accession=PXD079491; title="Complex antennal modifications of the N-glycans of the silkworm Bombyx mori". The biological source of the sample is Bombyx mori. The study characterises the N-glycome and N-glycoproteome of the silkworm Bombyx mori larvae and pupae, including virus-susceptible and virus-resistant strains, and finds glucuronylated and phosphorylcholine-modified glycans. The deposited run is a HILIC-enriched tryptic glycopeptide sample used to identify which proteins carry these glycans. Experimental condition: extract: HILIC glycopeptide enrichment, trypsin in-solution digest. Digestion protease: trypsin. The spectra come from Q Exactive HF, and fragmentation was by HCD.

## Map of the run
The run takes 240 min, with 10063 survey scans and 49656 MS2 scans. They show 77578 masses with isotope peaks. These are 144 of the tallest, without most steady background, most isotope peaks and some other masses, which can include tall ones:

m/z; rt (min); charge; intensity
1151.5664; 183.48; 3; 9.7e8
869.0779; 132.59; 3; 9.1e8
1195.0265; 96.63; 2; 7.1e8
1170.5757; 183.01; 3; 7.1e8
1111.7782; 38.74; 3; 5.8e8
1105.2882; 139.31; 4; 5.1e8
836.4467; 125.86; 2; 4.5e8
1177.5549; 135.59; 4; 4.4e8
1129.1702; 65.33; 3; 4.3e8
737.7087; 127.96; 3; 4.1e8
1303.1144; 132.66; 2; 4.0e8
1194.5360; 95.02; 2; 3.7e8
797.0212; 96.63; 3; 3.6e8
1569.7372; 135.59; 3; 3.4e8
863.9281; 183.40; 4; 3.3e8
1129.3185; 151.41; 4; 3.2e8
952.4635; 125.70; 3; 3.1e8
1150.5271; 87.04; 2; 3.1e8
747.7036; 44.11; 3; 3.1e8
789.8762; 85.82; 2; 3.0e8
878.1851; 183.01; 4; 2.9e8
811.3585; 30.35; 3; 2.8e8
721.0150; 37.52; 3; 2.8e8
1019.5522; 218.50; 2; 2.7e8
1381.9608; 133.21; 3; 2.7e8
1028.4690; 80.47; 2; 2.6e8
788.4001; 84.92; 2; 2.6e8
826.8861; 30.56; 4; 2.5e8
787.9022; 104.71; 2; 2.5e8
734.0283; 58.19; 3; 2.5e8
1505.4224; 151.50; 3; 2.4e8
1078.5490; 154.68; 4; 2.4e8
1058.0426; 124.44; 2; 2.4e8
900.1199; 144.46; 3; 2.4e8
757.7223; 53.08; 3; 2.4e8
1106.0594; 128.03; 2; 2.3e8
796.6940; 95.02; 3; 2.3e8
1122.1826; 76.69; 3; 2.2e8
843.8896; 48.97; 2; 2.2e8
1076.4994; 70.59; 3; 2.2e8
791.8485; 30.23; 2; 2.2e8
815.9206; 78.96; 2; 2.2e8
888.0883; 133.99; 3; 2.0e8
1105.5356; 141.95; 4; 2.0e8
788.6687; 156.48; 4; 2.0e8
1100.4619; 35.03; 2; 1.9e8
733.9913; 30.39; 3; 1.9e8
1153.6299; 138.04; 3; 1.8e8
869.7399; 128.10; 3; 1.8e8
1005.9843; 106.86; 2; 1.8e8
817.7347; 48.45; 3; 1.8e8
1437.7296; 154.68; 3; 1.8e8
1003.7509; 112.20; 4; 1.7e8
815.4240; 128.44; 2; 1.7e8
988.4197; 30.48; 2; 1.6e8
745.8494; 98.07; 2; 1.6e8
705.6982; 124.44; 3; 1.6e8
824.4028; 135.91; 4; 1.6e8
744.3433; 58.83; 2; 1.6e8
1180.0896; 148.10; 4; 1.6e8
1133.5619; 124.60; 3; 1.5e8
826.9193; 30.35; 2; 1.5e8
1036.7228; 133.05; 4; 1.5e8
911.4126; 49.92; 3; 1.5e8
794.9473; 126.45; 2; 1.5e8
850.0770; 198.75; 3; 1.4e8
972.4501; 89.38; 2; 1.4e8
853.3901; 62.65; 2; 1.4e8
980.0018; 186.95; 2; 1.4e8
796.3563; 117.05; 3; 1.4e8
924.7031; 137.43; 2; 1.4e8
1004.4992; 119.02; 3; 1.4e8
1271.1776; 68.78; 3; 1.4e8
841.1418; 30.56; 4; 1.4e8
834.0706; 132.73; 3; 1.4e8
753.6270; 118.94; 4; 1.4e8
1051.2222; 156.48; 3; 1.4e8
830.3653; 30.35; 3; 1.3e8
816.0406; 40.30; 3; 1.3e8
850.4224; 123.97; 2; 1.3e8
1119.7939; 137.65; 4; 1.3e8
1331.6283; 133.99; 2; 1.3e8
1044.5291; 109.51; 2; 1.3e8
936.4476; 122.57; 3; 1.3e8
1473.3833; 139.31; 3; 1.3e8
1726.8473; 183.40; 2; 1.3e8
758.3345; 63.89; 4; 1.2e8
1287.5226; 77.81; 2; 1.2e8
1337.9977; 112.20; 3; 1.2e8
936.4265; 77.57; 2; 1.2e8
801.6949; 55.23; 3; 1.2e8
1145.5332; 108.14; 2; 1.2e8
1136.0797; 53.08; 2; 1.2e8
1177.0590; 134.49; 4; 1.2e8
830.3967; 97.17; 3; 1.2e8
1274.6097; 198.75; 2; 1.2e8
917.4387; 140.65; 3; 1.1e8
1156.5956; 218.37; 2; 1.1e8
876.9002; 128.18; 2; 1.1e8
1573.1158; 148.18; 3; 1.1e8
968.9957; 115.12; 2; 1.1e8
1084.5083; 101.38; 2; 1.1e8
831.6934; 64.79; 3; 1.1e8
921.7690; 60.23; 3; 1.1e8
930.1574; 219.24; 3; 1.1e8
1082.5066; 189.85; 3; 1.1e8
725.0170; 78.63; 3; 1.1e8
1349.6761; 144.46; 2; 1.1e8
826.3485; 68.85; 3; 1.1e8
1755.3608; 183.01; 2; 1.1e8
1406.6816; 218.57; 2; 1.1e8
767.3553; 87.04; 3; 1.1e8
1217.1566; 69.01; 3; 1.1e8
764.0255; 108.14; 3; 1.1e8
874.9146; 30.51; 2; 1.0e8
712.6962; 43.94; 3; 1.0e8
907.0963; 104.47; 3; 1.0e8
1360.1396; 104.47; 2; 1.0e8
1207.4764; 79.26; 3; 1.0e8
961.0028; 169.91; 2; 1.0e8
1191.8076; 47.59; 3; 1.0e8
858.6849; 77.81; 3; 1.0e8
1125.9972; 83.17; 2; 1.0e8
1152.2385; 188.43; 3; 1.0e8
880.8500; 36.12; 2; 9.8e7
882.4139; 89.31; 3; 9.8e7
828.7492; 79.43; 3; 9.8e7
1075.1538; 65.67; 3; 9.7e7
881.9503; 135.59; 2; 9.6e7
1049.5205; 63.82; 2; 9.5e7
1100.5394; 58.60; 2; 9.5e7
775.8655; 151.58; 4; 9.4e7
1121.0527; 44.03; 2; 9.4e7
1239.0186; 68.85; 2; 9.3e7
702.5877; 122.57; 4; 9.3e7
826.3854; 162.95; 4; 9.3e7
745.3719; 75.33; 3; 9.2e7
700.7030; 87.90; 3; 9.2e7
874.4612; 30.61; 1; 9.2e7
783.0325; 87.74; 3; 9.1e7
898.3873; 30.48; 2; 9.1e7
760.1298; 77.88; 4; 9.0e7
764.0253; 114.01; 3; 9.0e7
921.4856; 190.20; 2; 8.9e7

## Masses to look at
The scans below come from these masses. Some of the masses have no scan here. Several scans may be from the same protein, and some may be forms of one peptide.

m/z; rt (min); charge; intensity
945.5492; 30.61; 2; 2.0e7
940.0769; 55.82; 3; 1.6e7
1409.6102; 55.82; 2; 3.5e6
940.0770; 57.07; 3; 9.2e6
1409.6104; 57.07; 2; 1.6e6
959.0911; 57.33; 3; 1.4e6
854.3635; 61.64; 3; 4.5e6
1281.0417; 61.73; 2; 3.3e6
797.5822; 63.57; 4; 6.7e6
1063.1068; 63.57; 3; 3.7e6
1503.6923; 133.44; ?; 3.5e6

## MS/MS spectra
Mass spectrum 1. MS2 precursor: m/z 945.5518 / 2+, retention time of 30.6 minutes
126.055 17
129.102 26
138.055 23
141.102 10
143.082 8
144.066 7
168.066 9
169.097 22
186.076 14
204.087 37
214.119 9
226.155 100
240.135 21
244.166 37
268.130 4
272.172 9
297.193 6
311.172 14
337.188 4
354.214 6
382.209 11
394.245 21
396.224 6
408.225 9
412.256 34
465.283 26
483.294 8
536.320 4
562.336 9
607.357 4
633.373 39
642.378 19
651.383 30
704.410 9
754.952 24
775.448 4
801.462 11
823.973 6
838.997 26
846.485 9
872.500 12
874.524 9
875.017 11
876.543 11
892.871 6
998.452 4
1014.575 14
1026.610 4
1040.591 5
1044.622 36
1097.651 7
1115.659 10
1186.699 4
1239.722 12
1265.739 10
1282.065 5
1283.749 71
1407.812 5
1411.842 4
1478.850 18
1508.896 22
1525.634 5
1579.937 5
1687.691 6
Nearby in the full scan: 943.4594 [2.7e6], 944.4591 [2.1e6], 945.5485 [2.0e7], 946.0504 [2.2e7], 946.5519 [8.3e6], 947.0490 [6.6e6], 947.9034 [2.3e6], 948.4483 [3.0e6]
Top candidate: AAAPAPKPAAPAPKPAAPAPK, firm, 99%
Source protein: Ribosomal protein L23A (RpL23A, Q5UAR5)
Fragment annotation:
mz,ion
129.102,y1-H2O
141.102,int AP-CO
143.082,b2
169.097,int AP
214.119,b3
226.155,y2-H2O
240.135,int AAP
244.166,y2
297.193,y3-H2O
311.172,b4
337.188,int APAP
354.214,a5
382.209,b5
394.245,y4-H2O
408.225,int PAAPA
412.256,y4
465.283,int PKPAA
483.294,y5
562.336,int PAPKPA
607.357,b7
642.378,y14²⁺
651.383,y7
704.410,b8
754.952,y16²⁺
775.448,b9
823.973,b19²⁺
838.997,y18²⁺
846.485,b10
872.500,b20²⁺
874.524,y19²⁺
1014.575,b12
1044.622,y11
1115.659,y12
1186.699,y13
1239.722,b14
1283.749,y14
1407.812,b16
1411.842,y15
1478.850,b17
1508.896,y16
1579.937,y17

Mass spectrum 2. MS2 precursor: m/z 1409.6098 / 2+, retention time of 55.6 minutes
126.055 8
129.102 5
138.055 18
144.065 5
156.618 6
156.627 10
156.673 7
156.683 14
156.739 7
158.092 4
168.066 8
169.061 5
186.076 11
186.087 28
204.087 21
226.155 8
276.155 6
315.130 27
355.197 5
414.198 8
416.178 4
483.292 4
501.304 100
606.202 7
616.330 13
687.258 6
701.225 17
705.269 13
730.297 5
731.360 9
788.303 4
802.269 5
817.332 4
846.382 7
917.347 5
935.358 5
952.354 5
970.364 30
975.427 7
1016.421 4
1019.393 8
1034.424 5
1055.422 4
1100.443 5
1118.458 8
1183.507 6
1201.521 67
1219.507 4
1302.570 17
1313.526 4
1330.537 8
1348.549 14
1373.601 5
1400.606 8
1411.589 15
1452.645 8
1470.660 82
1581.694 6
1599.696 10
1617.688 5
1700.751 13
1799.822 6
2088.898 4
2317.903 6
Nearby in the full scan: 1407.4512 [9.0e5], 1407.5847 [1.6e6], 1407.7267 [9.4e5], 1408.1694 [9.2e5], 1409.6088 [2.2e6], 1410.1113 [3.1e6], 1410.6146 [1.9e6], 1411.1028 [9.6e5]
Top candidate: NAEVGSGDSSDVTEPATPEEDDDPKEK, firm, 99%
Source protein: Nuclear migration protein nudC (692957, A0A8R2GCK1)
Fragment annotation:
mz,ion
129.102,y1-H2O
158.092,a2
169.061,b2-NH3
186.087,b2
226.155,int PK
276.155,y2
315.130,b3
355.197,int PKE
414.198,b4
483.292,y4-H2O
501.304,y4
616.330,y5
701.225,int PEEDDD
730.297,b8
731.360,y6
817.332,b9
846.382,y7
975.427,y8
1019.393,b11
1100.443,b12-H2O
1118.458,b12
1183.507,y10-H2O
1201.521,y10
1219.507,b13
1302.570,y11
1330.537,b14-H2O
1348.549,b14
1373.601,y12
1400.606,precursor-H2O²⁺
1452.645,y13-H2O
1470.660,y13
1581.694,y14-H2O
1599.696,y14
1617.688,b17
1700.751,y15
1799.822,y16
2088.898,y19
2317.903,b23

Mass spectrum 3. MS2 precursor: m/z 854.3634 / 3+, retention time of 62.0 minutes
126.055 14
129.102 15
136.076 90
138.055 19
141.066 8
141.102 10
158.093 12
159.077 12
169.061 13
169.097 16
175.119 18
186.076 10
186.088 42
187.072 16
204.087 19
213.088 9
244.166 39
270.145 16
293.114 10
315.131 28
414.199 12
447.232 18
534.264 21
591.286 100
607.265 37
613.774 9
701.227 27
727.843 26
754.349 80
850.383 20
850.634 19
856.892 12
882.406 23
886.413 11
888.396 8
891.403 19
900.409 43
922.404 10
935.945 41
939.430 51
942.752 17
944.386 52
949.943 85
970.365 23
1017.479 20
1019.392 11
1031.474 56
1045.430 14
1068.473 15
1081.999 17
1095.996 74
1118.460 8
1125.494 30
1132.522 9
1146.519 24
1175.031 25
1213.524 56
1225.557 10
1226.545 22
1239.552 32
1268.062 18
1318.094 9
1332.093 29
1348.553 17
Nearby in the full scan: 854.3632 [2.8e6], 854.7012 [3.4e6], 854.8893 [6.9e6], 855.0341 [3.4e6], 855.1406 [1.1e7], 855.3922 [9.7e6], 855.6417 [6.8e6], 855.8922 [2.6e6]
Compared with scan 2, this peptide measures about 257.14 Da lighter. Recurring here: scan 2's b2, b3, b4, b11, b12 and b14. Shifted by that mass: that scan's y4 to 244.166 (y2 here), y10 to 944.386 (y8 here), y11 to 1045.430 (y9 here), y13 to 1213.524 (y11 here).
Top candidate: NAEVGSGDSSDVTEPATPEEDDDPK, good, 90%
Source protein: Nuclear migration protein nudC (692957, A0A8R2GCK1)
Fragment annotation:
mz,ion
129.102,y1-H2O
158.093,a2
169.061,b2-NH3
186.088,b2
244.166,y2
270.145,int PAT
315.131,b3
414.199,b4
607.265,y11²⁺
701.227,int PEEDDD
944.386,y8
1019.392,b11
1045.430,y9
1118.460,b12
1213.524,y11
1348.553,b14

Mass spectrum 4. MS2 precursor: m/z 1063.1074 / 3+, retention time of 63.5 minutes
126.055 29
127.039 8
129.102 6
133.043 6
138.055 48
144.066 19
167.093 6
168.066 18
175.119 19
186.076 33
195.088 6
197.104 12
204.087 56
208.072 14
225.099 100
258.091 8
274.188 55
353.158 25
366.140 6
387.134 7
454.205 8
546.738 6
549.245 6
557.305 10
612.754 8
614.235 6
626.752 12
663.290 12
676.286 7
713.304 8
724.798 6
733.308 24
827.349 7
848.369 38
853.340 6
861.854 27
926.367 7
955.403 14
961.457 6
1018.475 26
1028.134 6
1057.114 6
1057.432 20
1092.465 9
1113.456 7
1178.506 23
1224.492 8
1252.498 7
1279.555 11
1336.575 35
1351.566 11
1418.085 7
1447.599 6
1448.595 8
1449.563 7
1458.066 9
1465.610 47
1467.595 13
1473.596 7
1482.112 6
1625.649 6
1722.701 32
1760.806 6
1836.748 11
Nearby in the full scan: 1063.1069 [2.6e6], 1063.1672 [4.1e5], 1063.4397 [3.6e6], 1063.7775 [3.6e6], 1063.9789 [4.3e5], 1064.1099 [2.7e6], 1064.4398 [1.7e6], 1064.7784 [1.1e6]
Top candidate: SHQTC[Carbamidomethyl]VNQHC[Carbamidomethyl]VNPC[Carbamidomethyl]EGTC[Carbamidomethyl]GINANC[Carbamidomethyl]DVR, firm, 99%
Source protein: Bm8 interacting protein 2d-4 (100500751, D5MTP5)
Fragment annotation:
mz,ion
133.043,imm. C(cam)
175.119,y1
197.104,a2
225.099,b2
258.091,int PC[Carbamidomethyl]
274.188,y2
353.158,b3
387.134,int PC[Carbamidomethyl]E
454.205,b4
546.738,b9²⁺
549.245,y4
614.235,b5
626.752,b10²⁺
663.290,y5
676.286,b11²⁺
713.304,b6
724.798,b12-NH3²⁺
733.308,b12²⁺
827.349,b7
848.369,y7
853.340,b14-NH3²⁺
861.854,b14²⁺
926.367,b15²⁺
955.403,b8
961.457,y8
1018.475,y9
1057.432,precursor-NH3³⁺
1092.465,b9
1178.506,y10
1252.498,b10
1279.555,y11
1336.575,y12
1351.566,b11
1418.085,y24²⁺
1447.599,b12-H2O
1448.595,b12-H2O iso1
1465.610,b12
1473.596,y25-NH3²⁺
1482.112,y25²⁺
1625.649,y14
1722.701,b14
1836.748,y16

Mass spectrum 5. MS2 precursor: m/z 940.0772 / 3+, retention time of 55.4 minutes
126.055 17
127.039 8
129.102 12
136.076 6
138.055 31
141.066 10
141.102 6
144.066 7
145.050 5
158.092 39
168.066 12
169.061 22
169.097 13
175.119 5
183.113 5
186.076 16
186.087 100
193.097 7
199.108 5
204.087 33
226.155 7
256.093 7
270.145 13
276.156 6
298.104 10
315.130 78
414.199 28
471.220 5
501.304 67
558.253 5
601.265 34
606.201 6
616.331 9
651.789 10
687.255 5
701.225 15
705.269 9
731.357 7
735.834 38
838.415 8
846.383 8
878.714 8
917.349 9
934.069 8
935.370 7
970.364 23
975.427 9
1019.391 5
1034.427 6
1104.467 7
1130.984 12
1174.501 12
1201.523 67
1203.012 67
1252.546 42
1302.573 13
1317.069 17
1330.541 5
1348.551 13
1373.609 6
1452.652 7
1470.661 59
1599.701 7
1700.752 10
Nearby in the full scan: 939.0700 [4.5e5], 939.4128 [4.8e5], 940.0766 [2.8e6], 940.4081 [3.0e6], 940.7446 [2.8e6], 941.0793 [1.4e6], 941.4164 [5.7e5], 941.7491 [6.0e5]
Same neutral mass as scan 2, in a different charge state and at about the same time. Shared peaks include that scan's y7, y8, y10, y11, y12, y13, y14 and y15.
Top candidate: NAEVGSGDSSDVTEPATPEEDDDPKEK, firm, 99%
Source protein: Nuclear migration protein nudC (692957, A0A8R2GCK1)
Fragment annotation:
mz,ion
129.102,y1-H2O
141.102,int PA-CO
158.092,a2
169.061,b2-NH3
169.097,int PA
186.087,b2
199.108,int TP
226.155,int PK
270.145,int PAT
276.156,y2
298.104,b3-NH3
315.130,b3
414.199,b4
471.220,b5
501.304,y4
558.253,b6
601.265,y10²⁺
616.331,y5
651.789,y11²⁺
701.225,int PEEDDD
731.357,y6
735.834,y13²⁺
846.383,y7
934.069,precursor-H2O³⁺
975.427,y8
1019.391,b11
1104.467,y9
1130.984,y21²⁺
1174.501,y22²⁺
1201.523,y10
1203.012,y23²⁺
1252.546,y24²⁺
1302.573,y11
1317.069,y25²⁺
1330.541,b14-H2O
1348.551,b14
1373.609,y12
1452.652,y13-H2O
1470.661,y13
1599.701,y14
1700.752,y15

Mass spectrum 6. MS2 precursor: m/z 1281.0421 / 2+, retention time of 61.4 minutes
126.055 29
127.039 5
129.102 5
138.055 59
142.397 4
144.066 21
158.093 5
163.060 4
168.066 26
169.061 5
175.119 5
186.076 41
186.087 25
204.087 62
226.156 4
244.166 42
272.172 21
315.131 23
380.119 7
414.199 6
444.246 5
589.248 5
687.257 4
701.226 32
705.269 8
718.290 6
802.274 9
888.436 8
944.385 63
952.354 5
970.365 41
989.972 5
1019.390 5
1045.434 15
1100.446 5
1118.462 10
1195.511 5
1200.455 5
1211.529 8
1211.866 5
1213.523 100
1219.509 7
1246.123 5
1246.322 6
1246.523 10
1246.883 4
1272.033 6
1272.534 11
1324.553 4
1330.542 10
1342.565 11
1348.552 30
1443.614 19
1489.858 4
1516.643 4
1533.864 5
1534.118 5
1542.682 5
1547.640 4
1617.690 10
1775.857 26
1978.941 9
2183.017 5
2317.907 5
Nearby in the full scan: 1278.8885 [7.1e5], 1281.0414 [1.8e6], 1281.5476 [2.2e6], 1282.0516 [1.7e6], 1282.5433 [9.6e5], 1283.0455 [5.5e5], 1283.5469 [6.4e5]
Same neutral mass as scan 3, in a different charge state. The peaks in common include scan 3's b4, b11, b12, b14, y2, y8, y9 and y11.
Top candidate: NAEVGSGDSSDVTEPATPEEDDDPK, firm, 99%
Source protein: Nuclear migration protein nudC (692957, A0A8R2GCK1)
Fragment annotation:
mz,ion
129.102,y1-H2O
158.093,a2
169.061,b2-NH3
186.087,b2
226.156,y2-H2O
244.166,y2
315.131,b3
414.199,b4
589.248,y5
701.226,int PEEDDD
718.290,y6
944.385,y8
1019.390,b11
1045.434,y9
1100.446,b12-H2O
1118.462,b12
1195.511,y11-H2O
1213.523,y11
1219.509,b13
1272.033,precursor-H2O²⁺
1272.534,precursor-NH3²⁺
1324.553,y12-H2O
1330.542,b14-H2O
1342.565,y12
1348.552,b14
1443.614,y13
1516.643,b16
1542.682,y14
1617.690,b17
2317.907,b23

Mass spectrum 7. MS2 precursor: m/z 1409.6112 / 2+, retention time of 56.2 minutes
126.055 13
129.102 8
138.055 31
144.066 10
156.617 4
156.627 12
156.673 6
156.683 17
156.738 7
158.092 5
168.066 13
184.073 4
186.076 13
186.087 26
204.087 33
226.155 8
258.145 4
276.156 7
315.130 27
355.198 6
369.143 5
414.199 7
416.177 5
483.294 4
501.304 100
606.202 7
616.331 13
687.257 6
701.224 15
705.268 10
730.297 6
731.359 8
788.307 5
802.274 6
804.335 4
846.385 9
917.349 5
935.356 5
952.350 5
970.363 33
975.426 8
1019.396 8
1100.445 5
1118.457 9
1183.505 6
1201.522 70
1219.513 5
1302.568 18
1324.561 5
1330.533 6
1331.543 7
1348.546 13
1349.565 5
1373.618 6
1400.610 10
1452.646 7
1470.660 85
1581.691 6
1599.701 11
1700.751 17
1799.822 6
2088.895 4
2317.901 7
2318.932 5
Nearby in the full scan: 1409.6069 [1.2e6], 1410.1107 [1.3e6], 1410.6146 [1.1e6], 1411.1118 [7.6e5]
The same neutral mass as scan 5, in a different charge state. Shared peaks include that scan's y7, y8, y10, y11, y12, y13, y14 and y15.
Top candidate: NAEVGSGDSSDVTEPATPEEDDDPKEK, firm, 99%
Source protein: Nuclear migration protein nudC (692957, A0A8R2GCK1)
Fragment annotation:
mz,ion
129.102,y1-H2O
158.092,a2
186.087,b2
226.155,int PK
258.145,y2-H2O
276.156,y2
315.130,b3
355.198,int PKE
414.199,b4
483.294,y4-H2O
501.304,y4
616.331,y5
701.224,int PEEDDD
730.297,b8
731.359,y6
846.385,y7
975.426,y8
1019.396,b11
1100.445,b12-H2O
1118.457,b12
1183.505,y10-H2O
1201.522,y10
1219.513,b13
1302.568,y11
1330.533,b14-H2O
1331.543,b14-H2O iso1
1348.546,b14
1373.618,y12
1400.610,precursor-H2O²⁺
1452.646,y13-H2O
1470.660,y13
1581.691,y14-H2O
1599.701,y14
1700.751,y15
1799.822,y16
2088.895,y19
2317.901,b23

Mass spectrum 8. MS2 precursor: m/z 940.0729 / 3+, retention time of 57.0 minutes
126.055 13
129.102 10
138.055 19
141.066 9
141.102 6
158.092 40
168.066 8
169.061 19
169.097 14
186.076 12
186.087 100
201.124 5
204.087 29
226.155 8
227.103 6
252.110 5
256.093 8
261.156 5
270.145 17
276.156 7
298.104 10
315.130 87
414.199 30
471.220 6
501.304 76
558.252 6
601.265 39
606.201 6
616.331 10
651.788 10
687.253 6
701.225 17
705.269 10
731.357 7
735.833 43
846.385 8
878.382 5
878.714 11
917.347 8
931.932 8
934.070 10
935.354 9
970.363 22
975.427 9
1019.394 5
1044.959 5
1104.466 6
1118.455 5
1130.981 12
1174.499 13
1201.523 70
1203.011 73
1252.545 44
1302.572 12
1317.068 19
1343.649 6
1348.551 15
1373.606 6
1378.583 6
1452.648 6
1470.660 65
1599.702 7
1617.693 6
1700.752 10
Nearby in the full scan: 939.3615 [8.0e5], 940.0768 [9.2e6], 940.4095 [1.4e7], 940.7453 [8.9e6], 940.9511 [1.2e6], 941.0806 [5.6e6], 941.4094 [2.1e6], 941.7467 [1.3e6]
Same neutral mass as scan 2, in a different charge state. Shared peaks include that scan's y7, y8, y10, y11, y12, y13, y14 and y15.
Top candidate: NAEVGSGDSSDVTEPATPEEDDDPKEK, firm, 99%
Source protein: Nuclear migration protein nudC (692957, A0A8R2GCK1)
Fragment annotation:
mz,ion
129.102,y1-H2O
141.102,int PA-CO
158.092,a2
169.061,b2-NH3
169.097,int PA
186.087,b2
201.124,int VT
226.155,int PK
227.103,int EP
270.145,int PAT
276.156,y2
298.104,b3-NH3
315.130,b3
414.199,b4
471.220,b5
501.304,y4
558.252,b6
601.265,y10²⁺
616.331,y5
651.788,y11²⁺
701.225,int PEEDDD
731.357,y6
735.833,y13²⁺
846.385,y7
878.382,y25³⁺
878.714,y25³⁺ iso1
934.070,precursor-H2O³⁺
975.427,y8
1019.394,b11
1044.959,y19²⁺
1104.466,y9
1118.455,b12
1130.981,y21²⁺
1174.499,y22²⁺
1201.523,y10
1203.011,y23²⁺
1252.545,y24²⁺
1302.572,y11
1317.068,y25²⁺
1348.551,b14
1373.606,y12
1452.648,y13-H2O
1470.660,y13
1599.702,y14
1617.693,b17
1700.752,y15

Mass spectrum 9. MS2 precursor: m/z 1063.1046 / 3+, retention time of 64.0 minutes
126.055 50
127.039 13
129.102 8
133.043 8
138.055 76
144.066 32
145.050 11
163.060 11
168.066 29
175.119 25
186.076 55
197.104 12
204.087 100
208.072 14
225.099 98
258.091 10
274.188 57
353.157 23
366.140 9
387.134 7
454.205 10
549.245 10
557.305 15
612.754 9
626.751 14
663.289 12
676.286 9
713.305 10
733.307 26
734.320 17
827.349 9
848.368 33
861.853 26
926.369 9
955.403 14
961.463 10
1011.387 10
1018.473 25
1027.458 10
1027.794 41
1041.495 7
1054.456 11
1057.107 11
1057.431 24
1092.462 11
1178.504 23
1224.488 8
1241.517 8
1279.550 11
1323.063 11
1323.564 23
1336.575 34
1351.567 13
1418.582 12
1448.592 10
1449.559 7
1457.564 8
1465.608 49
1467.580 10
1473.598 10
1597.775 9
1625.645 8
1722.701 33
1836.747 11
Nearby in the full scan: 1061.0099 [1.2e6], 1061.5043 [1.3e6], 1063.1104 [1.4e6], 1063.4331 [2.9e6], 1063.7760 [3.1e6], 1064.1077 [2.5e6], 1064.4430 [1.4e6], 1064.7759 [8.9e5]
Same precursor as scan 4. Recurring here: that scan's y5, y7, y9, y10, y11, y12, y14 and y16.
Top candidate: SHQTC[Carbamidomethyl]VNQHC[Carbamidomethyl]VNPC[Carbamidomethyl]EGTC[Carbamidomethyl]GINANC[Carbamidomethyl]DVR, firm, 99%
Source protein: Bm8 interacting protein 2d-4 (100500751, D5MTP5)
Fragment annotation:
mz,ion
133.043,imm. C(cam)
175.119,y1
197.104,a2
225.099,b2
258.091,int PC[Carbamidomethyl]
274.188,y2
353.157,b3
387.134,int PC[Carbamidomethyl]E
454.205,b4
549.245,y4
626.751,b10²⁺
663.289,y5
676.286,b11²⁺
713.305,b6
733.307,b12²⁺
734.320,y6
827.349,b7
848.368,y7
861.853,b14²⁺
926.369,b15²⁺
955.403,b8
1018.473,y9
1057.107,precursor-H2O³⁺
1057.431,precursor-NH3³⁺
1092.462,b9
1178.504,y10
1279.550,y11
1323.564,a11
1336.575,y12
1351.567,b11
1448.592,b12-NH3
1457.564,b25²⁺
1465.608,b12
1473.598,y25-NH3²⁺
1625.645,y14
1722.701,b14
1836.747,y16

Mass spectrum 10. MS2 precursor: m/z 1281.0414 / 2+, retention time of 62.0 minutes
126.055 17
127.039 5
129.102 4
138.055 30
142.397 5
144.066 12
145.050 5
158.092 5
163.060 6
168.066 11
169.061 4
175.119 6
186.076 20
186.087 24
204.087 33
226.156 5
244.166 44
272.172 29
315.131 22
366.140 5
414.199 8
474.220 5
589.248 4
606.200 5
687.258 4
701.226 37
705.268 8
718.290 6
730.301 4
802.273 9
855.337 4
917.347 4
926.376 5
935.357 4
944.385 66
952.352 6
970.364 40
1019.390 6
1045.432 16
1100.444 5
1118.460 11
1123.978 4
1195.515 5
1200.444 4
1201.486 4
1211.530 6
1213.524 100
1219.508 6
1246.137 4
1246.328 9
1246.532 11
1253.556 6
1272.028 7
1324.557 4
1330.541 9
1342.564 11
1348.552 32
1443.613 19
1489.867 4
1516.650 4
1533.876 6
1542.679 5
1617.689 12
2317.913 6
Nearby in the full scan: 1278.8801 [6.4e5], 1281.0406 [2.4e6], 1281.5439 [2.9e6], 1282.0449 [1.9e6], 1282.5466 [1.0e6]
The same neutral mass as scan 3, in a different charge state and at about the same time. Recurring here: scan 3's b4, b11, b12, b14, y2, y8, y9 and y11.
Top candidate: NAEVGSGDSSDVTEPATPEEDDDPK, firm, 99%
Source protein: Nuclear migration protein nudC (692957, A0A8R2GCK1)
Fragment annotation:
mz,ion
129.102,y1-H2O
158.092,a2
169.061,b2-NH3
186.087,b2
226.156,y2-H2O
244.166,y2
315.131,b3
414.199,b4
474.220,y4
589.248,y5
701.226,int PEEDDD
718.290,y6
730.301,b8
926.376,y8-H2O
944.385,y8
1019.390,b11
1045.432,y9
1100.444,b12-H2O
1118.460,b12
1123.978,y22²⁺
1195.515,y11-H2O
1213.524,y11
1219.508,b13
1272.028,precursor-H2O²⁺
1324.557,y12-H2O
1330.541,b14-H2O
1342.564,y12
1348.552,b14
1443.613,y13
1516.650,b16
1542.679,y14
1617.689,b17
2317.913,b23

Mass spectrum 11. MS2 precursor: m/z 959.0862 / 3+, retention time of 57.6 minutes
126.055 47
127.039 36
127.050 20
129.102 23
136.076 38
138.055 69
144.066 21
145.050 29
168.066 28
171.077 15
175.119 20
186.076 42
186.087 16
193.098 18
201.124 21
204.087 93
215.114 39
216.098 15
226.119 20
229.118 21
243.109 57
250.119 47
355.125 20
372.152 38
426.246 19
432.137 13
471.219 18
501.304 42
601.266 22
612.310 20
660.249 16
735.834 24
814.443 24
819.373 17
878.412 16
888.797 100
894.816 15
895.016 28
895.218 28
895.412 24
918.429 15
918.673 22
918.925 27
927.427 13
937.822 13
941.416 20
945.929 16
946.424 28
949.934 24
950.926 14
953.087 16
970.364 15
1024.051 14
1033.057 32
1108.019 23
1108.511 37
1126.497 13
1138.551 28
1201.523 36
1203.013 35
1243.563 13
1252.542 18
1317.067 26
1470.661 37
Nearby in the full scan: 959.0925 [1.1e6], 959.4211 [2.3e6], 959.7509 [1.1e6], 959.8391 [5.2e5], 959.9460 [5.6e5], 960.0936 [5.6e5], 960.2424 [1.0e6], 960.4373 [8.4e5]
Top candidate: [Carbamidomethyl]-NAEVGSGDSSDVTEPATPEEDDDPKEK, speculative, 35%
Source protein: Nuclear migration protein nudC (692957, A0A8R2GCK1), if the peptide is right
Fragment annotation:
mz,ion
129.102,y1-H2O
215.114,a2
243.109,b2
355.125,b3-NH3
372.152,b3
471.219,b4
501.304,y4
601.266,y10²⁺
735.834,y13²⁺
1201.523,y10
1203.013,y23²⁺
1252.542,y24²⁺
1317.067,y25²⁺
1470.661,y13

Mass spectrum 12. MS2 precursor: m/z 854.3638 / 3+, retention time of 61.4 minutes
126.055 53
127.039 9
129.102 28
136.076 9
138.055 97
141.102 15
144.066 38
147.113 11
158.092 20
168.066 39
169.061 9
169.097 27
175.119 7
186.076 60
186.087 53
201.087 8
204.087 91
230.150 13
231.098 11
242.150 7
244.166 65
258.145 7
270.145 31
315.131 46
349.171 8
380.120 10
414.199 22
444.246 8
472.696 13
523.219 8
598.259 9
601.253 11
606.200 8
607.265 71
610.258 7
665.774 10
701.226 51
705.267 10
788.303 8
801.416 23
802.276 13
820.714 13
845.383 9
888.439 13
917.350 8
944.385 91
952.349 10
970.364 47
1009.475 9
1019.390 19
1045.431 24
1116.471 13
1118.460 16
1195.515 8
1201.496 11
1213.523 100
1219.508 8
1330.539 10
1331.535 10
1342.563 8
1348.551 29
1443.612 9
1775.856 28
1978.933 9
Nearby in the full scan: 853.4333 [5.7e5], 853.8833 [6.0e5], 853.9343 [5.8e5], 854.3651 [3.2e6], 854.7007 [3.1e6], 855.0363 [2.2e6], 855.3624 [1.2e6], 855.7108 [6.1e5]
The same neutral mass as scan 6, at another charge and at about the same time. Shared peaks include that scan's b13, b14, y2, y8, y9, y11, y12 and y13.
Top candidate: NAEVGSGDSSDVTEPATPEEDDDPK, firm, 99%
Source protein: Nuclear migration protein nudC (692957, A0A8R2GCK1)
Fragment annotation:
mz,ion
129.102,y1-H2O
141.102,int PA-CO
147.113,y1
158.092,a2
169.061,b2-NH3
169.097,int PA
186.087,b2
201.087,int AE
231.098,int TE
244.166,y2
270.145,int PAT
315.131,b3
414.199,b4
472.696,y8²⁺
523.219,y9²⁺
598.259,y11-H2O²⁺
607.265,y11²⁺
701.226,int PEEDDD
944.385,y8
1019.390,b11
1045.431,y9
1116.471,y10
1118.460,b12
1195.515,y11-H2O
1201.496,b13-H2O
1213.523,y11
1219.508,b13
1330.539,b14-H2O
1331.535,b14-NH3
1342.563,y12
1348.551,b14
1443.612,y13

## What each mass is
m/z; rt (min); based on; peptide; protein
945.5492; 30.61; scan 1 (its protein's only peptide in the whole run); AAAPAPKPAAPAPKPAAPAPK; RpL23A (rests on one peptide)
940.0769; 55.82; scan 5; NAEVGSGDSSDVTEPATPEEDDDPKEK; Nuclear migration protein nudC (A0A8R2GCK1)
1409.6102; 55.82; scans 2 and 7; NAEVGSGDSSDVTEPATPEEDDDPKEK; Nuclear migration protein nudC (A0A8R2GCK1)
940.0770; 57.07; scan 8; NAEVGSGDSSDVTEPATPEEDDDPKEK; Nuclear migration protein nudC (A0A8R2GCK1)
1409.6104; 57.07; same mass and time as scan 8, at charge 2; NAEVGSGDSSDVTEPATPEEDDDPKEK; Nuclear migration protein nudC (A0A8R2GCK1)
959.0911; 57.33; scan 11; [Carbamidomethyl]-NAEVGSGDSSDVTEPATPEEDDDPKEK (only a guess); Nuclear migration protein nudC (A0A8R2GCK1), if the peptide is right
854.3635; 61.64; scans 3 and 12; NAEVGSGDSSDVTEPATPEEDDDPK; Nuclear migration protein nudC (A0A8R2GCK1)
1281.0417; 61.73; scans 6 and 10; NAEVGSGDSSDVTEPATPEEDDDPK; Nuclear migration protein nudC (A0A8R2GCK1)
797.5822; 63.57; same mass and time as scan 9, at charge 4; SHQTC[Carbamidomethyl]VNQHC[Carbamidomethyl]VNPC[Carbamidomethyl]EGTC[Carbamidomethyl]GINANC[Carbamidomethyl]DVR; Bm8 interacting protein 2d-4 (D5MTP5)
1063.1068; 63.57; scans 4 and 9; SHQTC[Carbamidomethyl]VNQHC[Carbamidomethyl]VNPC[Carbamidomethyl]EGTC[Carbamidomethyl]GINANC[Carbamidomethyl]DVR; Bm8 interacting protein 2d-4 (D5MTP5)
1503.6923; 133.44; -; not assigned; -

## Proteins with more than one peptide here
- Scans 2, 3, 5, 6, 7, 8, 10 and 12: 2 peptides of Nuclear migration protein nudC (692957, A0A8R2GCK1). These scans cover residues 126-152 of its 325 residues. Scan 11 may belong here too.